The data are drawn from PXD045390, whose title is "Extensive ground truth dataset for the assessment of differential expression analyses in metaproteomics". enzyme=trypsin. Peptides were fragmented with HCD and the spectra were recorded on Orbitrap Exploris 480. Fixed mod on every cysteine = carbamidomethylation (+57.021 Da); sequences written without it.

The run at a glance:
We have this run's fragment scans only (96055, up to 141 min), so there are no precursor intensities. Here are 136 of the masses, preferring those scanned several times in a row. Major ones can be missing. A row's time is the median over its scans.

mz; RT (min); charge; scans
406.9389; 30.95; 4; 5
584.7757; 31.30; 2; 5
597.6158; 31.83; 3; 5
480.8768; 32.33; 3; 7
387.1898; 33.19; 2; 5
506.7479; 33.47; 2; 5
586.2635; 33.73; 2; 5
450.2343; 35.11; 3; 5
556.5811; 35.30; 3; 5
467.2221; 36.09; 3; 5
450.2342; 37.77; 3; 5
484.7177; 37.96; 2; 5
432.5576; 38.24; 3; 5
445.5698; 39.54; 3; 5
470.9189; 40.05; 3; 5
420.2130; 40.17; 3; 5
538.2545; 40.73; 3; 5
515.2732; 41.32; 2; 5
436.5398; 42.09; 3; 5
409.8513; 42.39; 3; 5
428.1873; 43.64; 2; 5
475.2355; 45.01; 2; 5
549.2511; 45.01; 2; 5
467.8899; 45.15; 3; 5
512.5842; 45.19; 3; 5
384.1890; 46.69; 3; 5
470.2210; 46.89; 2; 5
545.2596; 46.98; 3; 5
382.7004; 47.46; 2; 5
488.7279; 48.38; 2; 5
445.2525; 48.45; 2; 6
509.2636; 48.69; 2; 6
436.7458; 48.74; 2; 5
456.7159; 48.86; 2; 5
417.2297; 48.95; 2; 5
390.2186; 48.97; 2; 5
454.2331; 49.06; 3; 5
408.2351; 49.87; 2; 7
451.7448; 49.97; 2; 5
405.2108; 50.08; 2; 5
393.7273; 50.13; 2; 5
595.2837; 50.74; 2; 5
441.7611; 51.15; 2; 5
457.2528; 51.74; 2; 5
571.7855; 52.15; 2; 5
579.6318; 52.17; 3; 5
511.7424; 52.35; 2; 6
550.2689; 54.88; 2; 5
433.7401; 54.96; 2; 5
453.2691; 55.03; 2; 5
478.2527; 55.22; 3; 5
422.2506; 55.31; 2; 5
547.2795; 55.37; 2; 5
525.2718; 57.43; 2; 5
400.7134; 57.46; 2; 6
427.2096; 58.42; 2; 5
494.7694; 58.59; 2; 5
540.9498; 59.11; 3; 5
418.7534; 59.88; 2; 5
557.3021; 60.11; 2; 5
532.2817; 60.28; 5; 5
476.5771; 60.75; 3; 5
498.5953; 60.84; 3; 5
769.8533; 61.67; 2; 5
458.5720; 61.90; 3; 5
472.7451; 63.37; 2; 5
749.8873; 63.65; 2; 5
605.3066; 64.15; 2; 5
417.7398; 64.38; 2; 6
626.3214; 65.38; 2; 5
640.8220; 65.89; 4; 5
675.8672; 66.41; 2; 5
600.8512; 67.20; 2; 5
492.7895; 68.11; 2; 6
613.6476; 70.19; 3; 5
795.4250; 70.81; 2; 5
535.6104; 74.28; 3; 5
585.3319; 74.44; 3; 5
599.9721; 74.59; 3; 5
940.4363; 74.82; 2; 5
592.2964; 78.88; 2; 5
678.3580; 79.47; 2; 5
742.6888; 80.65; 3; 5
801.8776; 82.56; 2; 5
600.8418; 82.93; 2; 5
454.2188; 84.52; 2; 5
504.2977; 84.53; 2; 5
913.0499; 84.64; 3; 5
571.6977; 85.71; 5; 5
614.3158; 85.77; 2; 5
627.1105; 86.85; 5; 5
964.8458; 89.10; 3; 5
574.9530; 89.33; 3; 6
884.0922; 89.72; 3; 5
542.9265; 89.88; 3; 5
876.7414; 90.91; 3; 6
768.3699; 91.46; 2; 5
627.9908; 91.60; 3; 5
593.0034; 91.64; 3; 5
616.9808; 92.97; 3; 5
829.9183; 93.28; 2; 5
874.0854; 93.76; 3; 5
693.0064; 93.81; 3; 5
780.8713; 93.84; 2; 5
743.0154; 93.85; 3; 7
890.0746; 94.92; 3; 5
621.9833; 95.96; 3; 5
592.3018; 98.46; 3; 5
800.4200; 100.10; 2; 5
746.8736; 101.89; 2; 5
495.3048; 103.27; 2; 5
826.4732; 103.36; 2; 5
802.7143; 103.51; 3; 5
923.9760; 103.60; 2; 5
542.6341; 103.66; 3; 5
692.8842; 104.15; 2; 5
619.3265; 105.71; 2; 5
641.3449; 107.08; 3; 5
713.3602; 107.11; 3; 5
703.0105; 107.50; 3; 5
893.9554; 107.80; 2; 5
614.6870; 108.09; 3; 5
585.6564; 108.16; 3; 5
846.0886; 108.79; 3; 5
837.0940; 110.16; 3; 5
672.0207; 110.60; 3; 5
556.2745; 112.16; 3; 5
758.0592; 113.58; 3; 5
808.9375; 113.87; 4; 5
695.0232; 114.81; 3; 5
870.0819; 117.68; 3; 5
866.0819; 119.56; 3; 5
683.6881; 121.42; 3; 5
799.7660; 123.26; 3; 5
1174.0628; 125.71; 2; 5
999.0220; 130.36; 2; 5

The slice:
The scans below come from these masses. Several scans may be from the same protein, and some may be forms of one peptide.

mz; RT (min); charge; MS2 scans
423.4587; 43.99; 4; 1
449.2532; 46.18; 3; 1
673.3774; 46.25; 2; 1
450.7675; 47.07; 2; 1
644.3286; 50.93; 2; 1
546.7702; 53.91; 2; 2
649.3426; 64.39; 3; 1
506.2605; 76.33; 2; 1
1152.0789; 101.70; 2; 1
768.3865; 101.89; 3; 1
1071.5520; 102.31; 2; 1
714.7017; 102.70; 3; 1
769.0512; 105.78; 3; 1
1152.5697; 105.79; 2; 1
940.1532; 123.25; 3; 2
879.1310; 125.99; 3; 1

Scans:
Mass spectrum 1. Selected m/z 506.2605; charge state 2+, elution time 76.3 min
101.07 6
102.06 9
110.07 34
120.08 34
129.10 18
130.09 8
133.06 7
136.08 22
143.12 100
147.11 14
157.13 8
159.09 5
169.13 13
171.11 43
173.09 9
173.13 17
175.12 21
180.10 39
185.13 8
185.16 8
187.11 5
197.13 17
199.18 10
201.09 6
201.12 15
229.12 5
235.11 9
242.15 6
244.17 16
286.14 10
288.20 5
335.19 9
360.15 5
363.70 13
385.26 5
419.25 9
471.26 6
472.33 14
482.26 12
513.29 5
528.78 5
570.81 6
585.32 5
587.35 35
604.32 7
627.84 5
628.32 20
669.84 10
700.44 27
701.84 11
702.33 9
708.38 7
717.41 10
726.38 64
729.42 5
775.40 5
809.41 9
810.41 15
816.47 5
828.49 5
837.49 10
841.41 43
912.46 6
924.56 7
Candidates, best first:
1. AVDPFFSTK	65%
From: histidine kinase (RL2731, Q1MFQ4, Rhizobium johnstonii), if the peptide is right
Annotated peaks: imm. F 120.08, y1-H2O 129.10, y1-NH3 130.09, a2 143.12, y1 147.11, b2 171.11, b3 286.14, y3 335.19, int DPF 360.15, y6²⁺ 363.70, y4 482.26, y6-H2O 708.38, y6 726.38, y7 841.41
Probably mixed in: LM[Oxidation]DDTSHIDAILR, charge 3, m/z 505.92; its peaks: y1 175.12, y2 288.20, y4 472.33, y5 587.35, y6 700.44, y7 837.49

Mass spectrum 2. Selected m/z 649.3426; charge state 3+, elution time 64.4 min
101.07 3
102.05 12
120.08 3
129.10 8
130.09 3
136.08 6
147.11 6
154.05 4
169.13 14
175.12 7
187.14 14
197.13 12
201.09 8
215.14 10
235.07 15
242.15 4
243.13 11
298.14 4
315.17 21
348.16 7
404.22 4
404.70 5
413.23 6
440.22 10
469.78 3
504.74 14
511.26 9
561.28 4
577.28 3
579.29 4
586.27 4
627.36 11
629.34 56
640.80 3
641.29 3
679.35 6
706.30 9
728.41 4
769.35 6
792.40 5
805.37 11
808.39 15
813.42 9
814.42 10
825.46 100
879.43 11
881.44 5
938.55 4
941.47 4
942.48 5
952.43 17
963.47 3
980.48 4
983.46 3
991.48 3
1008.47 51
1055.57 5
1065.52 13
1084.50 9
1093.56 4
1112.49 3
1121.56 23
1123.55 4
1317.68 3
Candidates, best first:
1. RPEQPAEAELPVPQAASR	99%
From: histidine kinase (RL2731, Q1MFQ4, Rhizobium johnstonii)
Annotated peaks: imm. Q 101.07, imm. E 102.05, int PV-CO 169.13, y1 175.12, int PV 197.13, int AE 201.09, int EL-CO 215.14, int EL 243.13, int PAE 298.14, y6²⁺ 315.17, y4 404.22, b7²⁺ 404.70, y8²⁺ 413.23, b8²⁺ 440.22, y9²⁺ 469.78, b9²⁺ 504.74, b4 511.26, b10²⁺ 561.28, y6 629.34, b6 679.35, y7 728.41, b7 808.39, y8 825.46, b8 879.43, y9 938.55, a9 980.48, b9 1008.47, a10 1093.56, b10 1121.56, b12 1317.68

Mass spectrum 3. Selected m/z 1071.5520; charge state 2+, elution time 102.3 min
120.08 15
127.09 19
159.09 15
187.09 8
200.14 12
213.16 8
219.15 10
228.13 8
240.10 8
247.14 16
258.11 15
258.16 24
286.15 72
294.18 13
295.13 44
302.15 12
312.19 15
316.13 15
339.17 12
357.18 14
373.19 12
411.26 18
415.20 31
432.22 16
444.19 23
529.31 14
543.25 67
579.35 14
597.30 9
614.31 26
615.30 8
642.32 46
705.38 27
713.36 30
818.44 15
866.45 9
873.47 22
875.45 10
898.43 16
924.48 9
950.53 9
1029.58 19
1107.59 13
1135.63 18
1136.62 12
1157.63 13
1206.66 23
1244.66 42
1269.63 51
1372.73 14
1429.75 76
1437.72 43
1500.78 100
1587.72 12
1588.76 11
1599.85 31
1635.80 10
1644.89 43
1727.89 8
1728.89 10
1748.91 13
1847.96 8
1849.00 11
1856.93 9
Candidates, best first:
1. VWEQVAGQSQRPAPTIVFE	99%
From: Iron-sulfur cluster carrier protein (RL0920, Q1MKT7, Rhizobium johnstonii)
Annotated peaks: imm. F 120.08, imm. W 159.09, int QV-CO 200.14, int IV 213.16, int VF-CO 219.15, int QV 228.13, int EQ-H2O 240.10, int VF 247.14, int EQ 258.11, a2 258.16, b2 286.15, int PTI-H2O 294.18, y2 295.13, int PTI 312.19, int WE 316.13, int EQV-H2O 339.17, int EQV 357.18, int PTIV 411.26, b3 415.20, int WEQ 444.19, b4 543.25, int PAPTIV 579.35, b5 642.32, y6 705.38, b6 713.36, b16-NH3²⁺ 866.45, y8 873.47, b8 898.43, y9 1029.58, y10 1157.63, y11 1244.66, b11 1269.63, y12 1372.73, y13 1429.75, b13 1437.72, y14 1500.78, y15 1599.85, b15 1635.80, y16 1727.89, y16 13C 1728.89, b16 1748.91, b17 1847.96, y17 1856.93

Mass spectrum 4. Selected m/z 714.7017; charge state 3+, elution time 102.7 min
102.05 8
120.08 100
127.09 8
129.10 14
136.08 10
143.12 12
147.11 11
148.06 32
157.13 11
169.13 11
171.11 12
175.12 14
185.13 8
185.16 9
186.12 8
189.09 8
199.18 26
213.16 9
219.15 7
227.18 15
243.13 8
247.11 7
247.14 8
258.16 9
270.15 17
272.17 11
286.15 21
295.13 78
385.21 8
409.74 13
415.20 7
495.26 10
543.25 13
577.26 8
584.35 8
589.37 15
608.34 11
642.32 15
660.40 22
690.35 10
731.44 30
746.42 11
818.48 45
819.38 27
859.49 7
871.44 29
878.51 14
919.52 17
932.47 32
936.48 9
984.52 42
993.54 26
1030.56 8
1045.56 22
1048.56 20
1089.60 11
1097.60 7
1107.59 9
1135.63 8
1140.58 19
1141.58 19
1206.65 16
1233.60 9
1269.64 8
Same neutral mass as scan 3, in a different charge state and at about the same time. The peaks in common include that scan's b2, b3, b4, b5, b11 and y2.
Candidates, best first:
1. VWEQVAGQSQRPAPTIVFE	90%
From: Iron-sulfur cluster carrier protein (RL0920, Q1MKT7, Rhizobium johnstonii)
Annotated peaks: imm. E 102.05, imm. F 120.08, y1 148.06, a2 258.16, int APT 270.15, b2 286.15, y2 295.13, b3 415.20, b4 543.25, y5 608.34, b5 642.32, b11 1269.64
Probably mixed in: STVM[Oxidation]DFAASTLLR, charge 2, m/z 714.36; its peaks: y1 175.12, b2 189.09, y5 589.37, y6 660.40, y7 731.44, y8 878.51, y9 993.54, y10 1140.58

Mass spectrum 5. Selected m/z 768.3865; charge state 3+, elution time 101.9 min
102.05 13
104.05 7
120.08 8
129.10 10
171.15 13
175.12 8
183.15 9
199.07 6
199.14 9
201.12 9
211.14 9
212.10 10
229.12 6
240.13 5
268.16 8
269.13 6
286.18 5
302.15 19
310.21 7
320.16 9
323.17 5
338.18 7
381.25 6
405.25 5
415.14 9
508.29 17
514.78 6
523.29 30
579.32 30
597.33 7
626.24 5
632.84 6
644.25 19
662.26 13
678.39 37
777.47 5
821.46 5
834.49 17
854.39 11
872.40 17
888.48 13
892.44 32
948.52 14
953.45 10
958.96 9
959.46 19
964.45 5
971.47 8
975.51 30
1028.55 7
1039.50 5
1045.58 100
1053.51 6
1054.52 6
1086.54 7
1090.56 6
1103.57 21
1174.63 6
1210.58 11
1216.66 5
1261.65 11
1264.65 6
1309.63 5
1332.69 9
Candidates, best first:
1. ETSDAGTPLVASEPNGVVAGIYR	99%
From: Iron-sulfur cluster carrier protein (RL0920, Q1MKT7, Rhizobium johnstonii)
Annotated peaks: a1 102.05, int VV-CO 171.15, y1 175.12, int PL-CO 183.15, int VV 199.14, int PL 211.14, int PN 212.10, int PNG 269.13, int PLV 310.21, y2 338.18, int PLVA 381.25, b4-H2O 415.14, y4 508.29, y10-NH3²⁺ 514.78, y10²⁺ 523.29, y5 579.32, int PLVASE 597.33, b7-H2O 644.25, b7 662.26, y6 678.39, y7 777.47, y16²⁺ 821.46, y8 834.49, b9-H2O 854.39, b9 872.40, y9 948.52, b10-H2O 953.45, b10 971.47, y10-NH3 1028.55, y10 1045.58, y11 1174.63, y12 1261.65, y13 1332.69
Probably mixed in: FTALQSGEIDVLSR, charge 2, m/z 768.41; its peaks: b3 320.16, y8 888.48, y9 975.51, y10 1103.57, y11 1216.66

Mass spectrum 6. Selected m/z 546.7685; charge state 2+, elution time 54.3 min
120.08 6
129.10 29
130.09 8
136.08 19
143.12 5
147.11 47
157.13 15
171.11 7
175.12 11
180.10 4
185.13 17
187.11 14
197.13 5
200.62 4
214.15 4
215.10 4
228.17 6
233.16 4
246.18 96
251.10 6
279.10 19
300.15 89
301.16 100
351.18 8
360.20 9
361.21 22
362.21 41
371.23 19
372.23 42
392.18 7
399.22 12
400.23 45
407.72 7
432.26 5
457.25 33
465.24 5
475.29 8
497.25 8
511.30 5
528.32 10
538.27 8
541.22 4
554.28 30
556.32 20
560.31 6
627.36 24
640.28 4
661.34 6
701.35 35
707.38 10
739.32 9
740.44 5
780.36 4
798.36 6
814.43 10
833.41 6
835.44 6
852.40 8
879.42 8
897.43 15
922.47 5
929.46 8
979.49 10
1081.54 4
Candidates, best first:
1. YDIFGHGGAR	90%
From: Iron-sulfur cluster carrier protein (RL0920, Q1MKT7, Rhizobium johnstonii)
Annotated peaks: imm. F 120.08, imm. Y 136.08, y1 175.12, a2 251.10, b2 279.10, y7²⁺ 351.18, y4 360.20, b3 392.18, y8²⁺ 407.72, y9²⁺ 465.24, y5 497.25, y6 554.28, y7 701.35, y8 814.43, y9 929.46
Probably mixed in: EKPQEGEVIAVGPGAR, charge 3, m/z 546.29; its peaks: y4 400.23, y5 457.25, y6 556.32, y7 627.36, y8 740.44, b7 798.36, b8 897.43, b10 1081.54

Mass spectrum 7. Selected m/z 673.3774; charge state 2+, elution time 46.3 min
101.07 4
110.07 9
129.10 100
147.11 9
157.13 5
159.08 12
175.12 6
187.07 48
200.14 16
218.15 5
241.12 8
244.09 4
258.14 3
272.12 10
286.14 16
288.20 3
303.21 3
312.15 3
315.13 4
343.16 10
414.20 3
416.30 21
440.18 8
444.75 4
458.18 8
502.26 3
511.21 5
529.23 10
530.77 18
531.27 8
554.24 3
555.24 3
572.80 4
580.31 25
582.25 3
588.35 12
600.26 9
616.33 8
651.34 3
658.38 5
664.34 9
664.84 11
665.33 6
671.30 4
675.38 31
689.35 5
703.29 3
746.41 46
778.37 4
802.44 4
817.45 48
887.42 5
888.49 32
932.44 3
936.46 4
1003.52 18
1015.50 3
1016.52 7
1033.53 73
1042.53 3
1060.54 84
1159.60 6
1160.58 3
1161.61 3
Candidates, best first:
1. LAKPYDQAQLAK	90%
From: histidine kinase (RL2731, Q1MFQ4, Rhizobium johnstonii)
Annotated peaks: imm. Q 101.07, y1-H2O 129.10, y1 147.11, a2 157.13, y2 218.15, y10-NH3²⁺ 572.80, y6 658.38, y8 936.46, b9 1015.50, y9-NH3 1016.52, y9 1033.53, y10 1161.61
Probably mixed in: DAVGDAAASGDLRK, charge 2, m/z 673.34; its peaks: b2 187.07, b3 286.14, y2 303.21, b4 343.16, b5 458.18, b8 671.30, y12 1159.60

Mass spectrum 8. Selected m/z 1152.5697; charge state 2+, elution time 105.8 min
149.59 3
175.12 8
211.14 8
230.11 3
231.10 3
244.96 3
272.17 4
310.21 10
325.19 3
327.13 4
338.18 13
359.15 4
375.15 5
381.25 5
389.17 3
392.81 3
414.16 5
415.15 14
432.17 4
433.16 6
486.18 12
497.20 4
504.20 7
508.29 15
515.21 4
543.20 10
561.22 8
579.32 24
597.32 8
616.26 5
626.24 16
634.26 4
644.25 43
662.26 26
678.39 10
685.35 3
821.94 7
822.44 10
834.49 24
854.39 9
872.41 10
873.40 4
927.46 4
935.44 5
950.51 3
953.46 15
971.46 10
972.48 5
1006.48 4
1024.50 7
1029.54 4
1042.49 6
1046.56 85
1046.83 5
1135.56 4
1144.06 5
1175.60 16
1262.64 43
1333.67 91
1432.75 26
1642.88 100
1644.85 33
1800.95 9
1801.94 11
Relative to scan 5, the neutral mass is about 0.99 Da heavier. Recurring here: scan 5's b9, b10, y1, y2, y4, y5, y6 and y8. Shifted by that mass, divided by the ion's charge: that scan's y10 to 1046.56, y11 to 1175.60, y12 to 1262.64, y13 to 1333.67, y16²⁺ to 821.94.
Candidates, best first:
1. ETSDAGTPLVASEPN[Deamidated]GVVAGIYR	98%
From: Iron-sulfur cluster carrier protein (RL0920, Q1MKT7, Rhizobium johnstonii)
Annotated peaks: y1 175.12, int PL 211.14, int AGT 230.11, b2 231.10, int PLV 310.21, y2 338.18, int TSDA 375.15, int PLVA 381.25, b4-H2O 415.15, b4 433.16, b5-H2O 486.18, b5 504.20, y4 508.29, b6-H2O 543.20, b6 561.22, y5 579.32, int PLVASE 597.32, b7-H2O 644.25, b7 662.26, y6 678.39, y16²⁺ 821.94, y16²⁺ 13C 822.44, y8 834.49, b9-H2O 854.39, b9 872.41, b10-H2O 953.46, b10 971.46, b11-H2O 1024.50, y10-NH3 1029.54, b11 1042.49, y10 1046.56, precursor-NH3²⁺ 1144.06, y11 1175.60, y12 1262.64, y13 1333.67, y14 1432.75, y16 1642.88, y18 1800.95

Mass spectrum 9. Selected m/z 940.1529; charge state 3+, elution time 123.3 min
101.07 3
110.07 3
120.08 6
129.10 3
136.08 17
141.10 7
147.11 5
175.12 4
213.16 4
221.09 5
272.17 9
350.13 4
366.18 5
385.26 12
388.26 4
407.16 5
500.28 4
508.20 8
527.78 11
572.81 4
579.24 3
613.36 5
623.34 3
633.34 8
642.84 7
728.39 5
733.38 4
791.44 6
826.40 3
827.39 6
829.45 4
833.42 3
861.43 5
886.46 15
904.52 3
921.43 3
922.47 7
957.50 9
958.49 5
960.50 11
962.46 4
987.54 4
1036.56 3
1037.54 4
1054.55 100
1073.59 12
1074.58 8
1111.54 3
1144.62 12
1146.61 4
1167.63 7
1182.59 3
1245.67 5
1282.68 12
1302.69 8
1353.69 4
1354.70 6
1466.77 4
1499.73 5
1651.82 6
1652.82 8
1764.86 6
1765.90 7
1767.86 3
Candidates, best first:
1. DIHPGLPMVLATGYADLPAGTDIDLPR	99%
From: histidine kinase (RL2731, Q1MFQ4, Rhizobium johnstonii)
Annotated peaks: imm. H 110.07, imm. Y 136.08, y1 175.12, int VL 213.16, int GY 221.09, y2 272.17, int YAD 350.13, b3 366.18, y3 385.26, int GYAD 407.16, y4 500.28, y10²⁺ 527.78, b11²⁺ 572.81, y5 613.36, b12²⁺ 623.34, b6 633.34, b13-H2O²⁺ 642.84, y6 728.39, b14²⁺ 733.38, b16²⁺ 826.40, y7 829.45, b8 861.43, y8 886.46, b18-H2O²⁺ 922.47, y9 957.50, b9 960.50, y10-NH3 1037.54, y10 1054.55, b10 1073.59, b11 1144.62, y11 1167.63, b12 1245.67, y12 1282.68, b13 1302.69, y13 1353.69, y13 13C 1354.70, y14-NH3 1499.73, b16 1651.82, b16 13C 1652.82

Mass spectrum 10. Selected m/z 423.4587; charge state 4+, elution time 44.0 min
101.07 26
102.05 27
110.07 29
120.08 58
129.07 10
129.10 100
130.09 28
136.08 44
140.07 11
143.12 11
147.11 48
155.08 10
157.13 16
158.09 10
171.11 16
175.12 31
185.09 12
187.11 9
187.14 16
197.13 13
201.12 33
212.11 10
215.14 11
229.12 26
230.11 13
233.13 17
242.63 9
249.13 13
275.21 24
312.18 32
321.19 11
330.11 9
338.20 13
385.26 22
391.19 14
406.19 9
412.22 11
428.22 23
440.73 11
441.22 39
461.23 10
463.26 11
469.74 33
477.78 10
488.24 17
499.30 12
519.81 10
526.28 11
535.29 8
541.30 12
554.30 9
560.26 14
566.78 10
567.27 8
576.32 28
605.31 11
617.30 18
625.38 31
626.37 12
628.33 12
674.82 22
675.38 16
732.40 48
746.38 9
Candidates, best first:
1. QTIDTGRDYSIEHR	99%
From: histidine kinase (RL2731, Q1MFQ4, Rhizobium johnstonii)
Annotated peaks: a1 101.07, imm. E 102.05, imm. H 110.07, imm. Y 136.08, y1-NH3 158.09, y1 175.12, y3-H2O²⁺ 212.11, b2 230.11, y2 312.18, y3 441.22, y4 554.30, b10-H2O²⁺ 560.26, y9²⁺ 566.78, y10²⁺ 617.30, y11²⁺ 674.82

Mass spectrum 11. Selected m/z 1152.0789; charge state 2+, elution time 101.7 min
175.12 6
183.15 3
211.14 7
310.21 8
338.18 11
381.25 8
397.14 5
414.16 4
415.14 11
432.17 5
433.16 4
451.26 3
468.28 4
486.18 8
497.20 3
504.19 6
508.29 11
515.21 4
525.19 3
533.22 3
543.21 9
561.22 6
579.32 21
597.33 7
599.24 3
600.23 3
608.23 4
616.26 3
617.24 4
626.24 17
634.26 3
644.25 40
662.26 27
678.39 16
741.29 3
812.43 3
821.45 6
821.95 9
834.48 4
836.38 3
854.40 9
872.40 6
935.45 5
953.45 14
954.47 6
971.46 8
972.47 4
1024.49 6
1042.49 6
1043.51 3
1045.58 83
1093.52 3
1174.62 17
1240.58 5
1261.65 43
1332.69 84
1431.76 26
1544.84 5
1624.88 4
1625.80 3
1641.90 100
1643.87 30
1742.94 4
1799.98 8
The same neutral mass as scan 5, at another charge and at about the same time. The peaks in common include scan 5's y5, y6, y8, y10, y11, y12, y13 and y16²⁺.
Candidates, best first:
1. ETSDAGTPLVASEPNGVVAGIYR	99%
From: Iron-sulfur cluster carrier protein (RL0920, Q1MKT7, Rhizobium johnstonii)
Annotated peaks: y1 175.12, int PL-CO 183.15, int PL 211.14, int PLV 310.21, y2 338.18, int PLVA 381.25, b4-H2O 415.14, b4 433.16, y3 451.26, int PLVAS 468.28, b5-H2O 486.18, b5 504.19, y4 508.29, a6 533.22, b6-H2O 543.21, b6 561.22, y5 579.32, int PLVASE 597.33, a7 634.26, b7-H2O 644.25, b7 662.26, y6 678.39, b8-H2O 741.29, y16-H2O²⁺ 812.43, y16²⁺ 821.45, y16²⁺ 13C 821.95, y8 834.48, b9-H2O 854.40, b9 872.40, b10-H2O 953.45, b10 971.46, b11-H2O 1024.49, b11 1042.49, y10 1045.58, y11 1174.62, b13-H2O 1240.58, y12 1261.65, y13 1332.69, y14 1431.76, y15 1544.84, y16-NH3 1624.88, y16 1641.90, y17 1742.94, y18 1799.98

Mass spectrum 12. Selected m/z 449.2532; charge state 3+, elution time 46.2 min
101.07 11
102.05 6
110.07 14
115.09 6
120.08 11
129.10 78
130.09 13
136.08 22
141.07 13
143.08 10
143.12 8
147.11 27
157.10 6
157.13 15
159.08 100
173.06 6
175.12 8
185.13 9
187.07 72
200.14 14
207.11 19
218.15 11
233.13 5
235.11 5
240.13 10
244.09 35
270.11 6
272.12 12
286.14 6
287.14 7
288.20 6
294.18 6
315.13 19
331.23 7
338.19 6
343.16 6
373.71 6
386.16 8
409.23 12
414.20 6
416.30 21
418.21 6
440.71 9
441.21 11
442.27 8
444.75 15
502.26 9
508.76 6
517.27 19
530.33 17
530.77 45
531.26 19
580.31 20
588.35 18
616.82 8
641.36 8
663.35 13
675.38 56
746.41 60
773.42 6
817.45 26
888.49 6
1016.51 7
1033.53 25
Same neutral mass as scan 7, at another charge and at about the same time. The peaks in common include that scan's y1, y2 and y9.
Candidates, best first:
1. LAKPYDQAQLAK	99%
From: histidine kinase (RL2731, Q1MFQ4, Rhizobium johnstonii)
Annotated peaks: imm. Q 101.07, y1-H2O 129.10, y1-NH3 130.09, imm. Y 136.08, y1 147.11, a2 157.13, b2 185.13, y2-H2O 200.14, y2 218.15, y3 331.23, y4-NH3 442.27, y9-NH3²⁺ 508.76, y9²⁺ 517.27, y5 530.33, y11²⁺ 616.82, y6-NH3 641.36, y7 773.42, y9-NH3 1016.51, y9 1033.53
Probably mixed in: DAVGDAAASGDLRK, charge 3, m/z 449.23; its peaks: b2 187.07, b3 286.14, b4 343.16, y5 588.35, y6 675.38, y7 746.41, y8 817.45, y9 888.49

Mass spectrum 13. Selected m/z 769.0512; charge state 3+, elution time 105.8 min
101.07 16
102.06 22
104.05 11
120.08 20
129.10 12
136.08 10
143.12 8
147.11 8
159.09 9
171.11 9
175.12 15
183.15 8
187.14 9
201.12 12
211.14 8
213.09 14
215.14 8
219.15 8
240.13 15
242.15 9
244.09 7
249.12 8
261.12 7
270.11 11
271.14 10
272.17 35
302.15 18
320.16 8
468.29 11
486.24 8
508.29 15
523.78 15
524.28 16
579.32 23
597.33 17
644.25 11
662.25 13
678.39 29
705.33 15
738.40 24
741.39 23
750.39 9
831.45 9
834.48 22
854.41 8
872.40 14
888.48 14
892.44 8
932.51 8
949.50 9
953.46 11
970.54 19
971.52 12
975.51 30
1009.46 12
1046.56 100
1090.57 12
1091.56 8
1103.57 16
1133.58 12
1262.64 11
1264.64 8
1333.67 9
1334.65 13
Candidates, best first:
1. ETSDAGTPLVASEPN[Deamidated]GVVAGIYR isolated at M+1	90%
From: Iron-sulfur cluster carrier protein (RL0920, Q1MKT7, Rhizobium johnstonii)
Annotated peaks: a1 102.06, imm. Y 136.08, y1 175.12, b2-H2O 213.09, int AGI 242.15, int DAG 244.09, int PN[Deamidated]G 270.11, y4 508.29, y10²⁺ 523.78, y10²⁺ 13C 524.28, y5 579.32, b7-H2O 644.25, b7 662.25, y6 678.39, y8 834.48, b9 872.40, y9 949.50, b10-H2O 953.46, y10 1046.56, y12 1262.64, y13 1333.67

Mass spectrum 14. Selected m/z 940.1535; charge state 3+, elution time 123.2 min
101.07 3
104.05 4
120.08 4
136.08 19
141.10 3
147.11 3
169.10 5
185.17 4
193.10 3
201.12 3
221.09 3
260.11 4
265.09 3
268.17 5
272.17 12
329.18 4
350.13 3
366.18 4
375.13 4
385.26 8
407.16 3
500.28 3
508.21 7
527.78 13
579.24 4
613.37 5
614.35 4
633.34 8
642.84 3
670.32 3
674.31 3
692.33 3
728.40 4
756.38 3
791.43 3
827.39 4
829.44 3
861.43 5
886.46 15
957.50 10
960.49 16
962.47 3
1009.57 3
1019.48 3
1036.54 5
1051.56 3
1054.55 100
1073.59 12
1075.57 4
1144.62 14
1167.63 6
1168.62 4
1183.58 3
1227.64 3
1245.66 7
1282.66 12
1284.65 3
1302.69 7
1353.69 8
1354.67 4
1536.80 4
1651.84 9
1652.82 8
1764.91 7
Same precursor as scan 9 and at about the same time. Recurring here: that scan's y7, y8, y9, y10, y10²⁺, y11, y12 and y13.
Candidates, best first:
1. DIHPGLPMVLATGYADLPAGTDIDLPR	99%
From: histidine kinase (RL2731, Q1MFQ4, Rhizobium johnstonii)
Annotated peaks: imm. M 104.05, imm. Y 136.08, int PA-CO 141.10, int PA 169.10, int GY-CO 193.10, a2 201.12, int GY 221.09, int PGL 268.17, y2 272.17, int YAD 350.13, b3 366.18, y3 385.26, int GYAD 407.16, y4 500.28, y10²⁺ 527.78, y5 613.37, b6 633.34, b13-H2O²⁺ 642.84, y6 728.40, y7 829.44, b8 861.43, y8 886.46, y9 957.50, b9 960.49, y10-H2O 1036.54, y10 1054.55, b10 1073.59, b11 1144.62, y11 1167.63, b12-H2O 1227.64, b12 1245.66, y12 1282.66, b13-H2O 1284.65, b13 1302.69, y13 1353.69, b15 1536.80, b16 1651.84, b17 1764.91

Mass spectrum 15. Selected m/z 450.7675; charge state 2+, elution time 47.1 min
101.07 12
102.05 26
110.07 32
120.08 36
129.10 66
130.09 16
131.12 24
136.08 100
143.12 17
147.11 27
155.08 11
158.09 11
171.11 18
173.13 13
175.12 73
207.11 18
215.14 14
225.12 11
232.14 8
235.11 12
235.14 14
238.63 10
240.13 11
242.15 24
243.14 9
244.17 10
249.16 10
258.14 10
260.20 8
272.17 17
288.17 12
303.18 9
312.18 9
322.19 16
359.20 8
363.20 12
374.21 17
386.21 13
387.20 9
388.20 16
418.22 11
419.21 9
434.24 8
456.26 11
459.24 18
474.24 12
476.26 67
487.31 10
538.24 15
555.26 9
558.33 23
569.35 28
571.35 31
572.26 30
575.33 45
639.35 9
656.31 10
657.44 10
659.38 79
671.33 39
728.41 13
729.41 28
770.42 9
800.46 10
Candidates, best first:
1. LQTALAAGR	99%
From: histidine kinase (RL2731, Q1MFQ4, Rhizobium johnstonii)
Annotated peaks: imm. Q 101.07, y1-NH3 158.09, y1 175.12, b2-NH3 225.12, y2 232.14, b2 242.15, y3 303.18, y4 374.21, y6 558.33, y7 659.38, y8-NH3 770.42

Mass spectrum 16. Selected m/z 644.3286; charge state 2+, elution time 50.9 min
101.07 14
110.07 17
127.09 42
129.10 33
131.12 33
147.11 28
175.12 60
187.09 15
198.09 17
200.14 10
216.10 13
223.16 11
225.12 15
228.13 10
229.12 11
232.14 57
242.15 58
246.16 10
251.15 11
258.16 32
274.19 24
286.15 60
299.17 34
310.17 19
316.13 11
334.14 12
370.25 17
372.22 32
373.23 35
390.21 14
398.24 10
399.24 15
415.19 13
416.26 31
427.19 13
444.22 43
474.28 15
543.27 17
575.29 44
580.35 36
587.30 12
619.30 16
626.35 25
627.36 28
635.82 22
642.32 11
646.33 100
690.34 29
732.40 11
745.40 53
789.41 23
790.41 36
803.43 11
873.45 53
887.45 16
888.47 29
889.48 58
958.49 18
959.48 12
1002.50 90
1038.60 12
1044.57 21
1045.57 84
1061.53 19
Relative to scan 4, the neutral mass is about 854.44 Da lighter. The peaks in common include scan 4's b2, b3 and b5.
Candidates, best first:
1. VWEQVAGQSQR	99%
From: Iron-sulfur cluster carrier protein (RL0920, Q1MKT7, Rhizobium johnstonii)
Annotated peaks: imm. Q 101.07, y1 175.12, int VAG 228.13, a2 258.16, b2 286.15, int QVA 299.17, y3 390.21, b3 415.19, y5 575.29, precursor-NH3²⁺ 635.82, b5 642.32, y6 646.33, y7 745.40, y8 873.45, y9 1002.50

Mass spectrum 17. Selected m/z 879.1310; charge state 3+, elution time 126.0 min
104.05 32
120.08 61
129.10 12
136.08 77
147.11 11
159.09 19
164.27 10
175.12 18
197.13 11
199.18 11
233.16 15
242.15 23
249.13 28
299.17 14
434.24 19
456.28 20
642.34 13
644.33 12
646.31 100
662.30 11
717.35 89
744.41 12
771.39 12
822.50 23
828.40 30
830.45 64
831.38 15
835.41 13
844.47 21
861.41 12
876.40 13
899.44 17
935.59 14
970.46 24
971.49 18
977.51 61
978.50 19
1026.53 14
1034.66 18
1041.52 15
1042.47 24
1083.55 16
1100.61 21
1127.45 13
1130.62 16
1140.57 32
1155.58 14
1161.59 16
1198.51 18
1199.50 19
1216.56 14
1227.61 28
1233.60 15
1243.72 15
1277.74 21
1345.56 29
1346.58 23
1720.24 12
Candidates, best first:
1. KVEVPVLGIVENMSYFIAPDTGTR	99%
From: Iron-sulfur cluster carrier protein (RL0920, Q1MKT7, Rhizobium johnstonii)
Annotated peaks: imm. M 104.05, imm. F 120.08, imm. Y 136.08, y1 175.12, int VP 197.13, y4 434.24, b4 456.28, y6 646.31, y7 717.35, b8 822.50, y8 830.45, b9 935.59, y9 977.51, b10 1034.66, y10 1140.57, y11 1227.61, b12 1277.74

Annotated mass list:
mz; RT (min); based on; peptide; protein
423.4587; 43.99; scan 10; QTIDTGRDYSIEHR; histidine kinase (Q1MFQ4)
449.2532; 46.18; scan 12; LAKPYDQAQLAK; histidine kinase (Q1MFQ4)
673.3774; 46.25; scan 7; LAKPYDQAQLAK; histidine kinase (Q1MFQ4)
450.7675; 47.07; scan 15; LQTALAAGR; histidine kinase (Q1MFQ4)
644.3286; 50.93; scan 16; VWEQVAGQSQR; Iron-sulfur cluster carrier protein (Q1MKT7)
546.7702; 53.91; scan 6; YDIFGHGGAR; Iron-sulfur cluster carrier protein (Q1MKT7)
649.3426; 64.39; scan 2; RPEQPAEAELPVPQAASR; histidine kinase (Q1MFQ4)
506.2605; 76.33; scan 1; AVDPFFSTK (uncertain); histidine kinase (Q1MFQ4), if the peptide is right
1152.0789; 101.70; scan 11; ETSDAGTPLVASEPNGVVAGIYR; Iron-sulfur cluster carrier protein (Q1MKT7)
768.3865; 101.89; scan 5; ETSDAGTPLVASEPNGVVAGIYR; Iron-sulfur cluster carrier protein (Q1MKT7)
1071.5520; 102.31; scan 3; VWEQVAGQSQRPAPTIVFE; Iron-sulfur cluster carrier protein (Q1MKT7)
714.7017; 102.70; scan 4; VWEQVAGQSQRPAPTIVFE; Iron-sulfur cluster carrier protein (Q1MKT7)
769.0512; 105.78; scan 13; ETSDAGTPLVASEPN[Deamidated]GVVAGIYR isolated at M+1; Iron-sulfur cluster carrier protein (Q1MKT7)
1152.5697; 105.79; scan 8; ETSDAGTPLVASEPN[Deamidated]GVVAGIYR; Iron-sulfur cluster carrier protein (Q1MKT7)
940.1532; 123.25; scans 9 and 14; DIHPGLPMVLATGYADLPAGTDIDLPR; histidine kinase (Q1MFQ4)
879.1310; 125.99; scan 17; KVEVPVLGIVENMSYFIAPDTGTR; Iron-sulfur cluster carrier protein (Q1MKT7)

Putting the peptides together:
- Scans 2, 7, 9, 10, 12, 14 and 15: 5 peptides of histidine kinase (RL2731, Q1MFQ4, Rhizobium johnstonii). These scans cover residues 158-166, 220-233, 552-569 and 638-676 of its 720 residues. Scan 1 may belong here too.
- Scans 3, 4, 5, 6, 8, 11, 13, 16 and 17: 5 peptides of Iron-sulfur cluster carrier protein (RL0920, Q1MKT7, Rhizobium johnstonii). These scans cover residues 285-318, 340-362 and 368-386 of its 386 residues.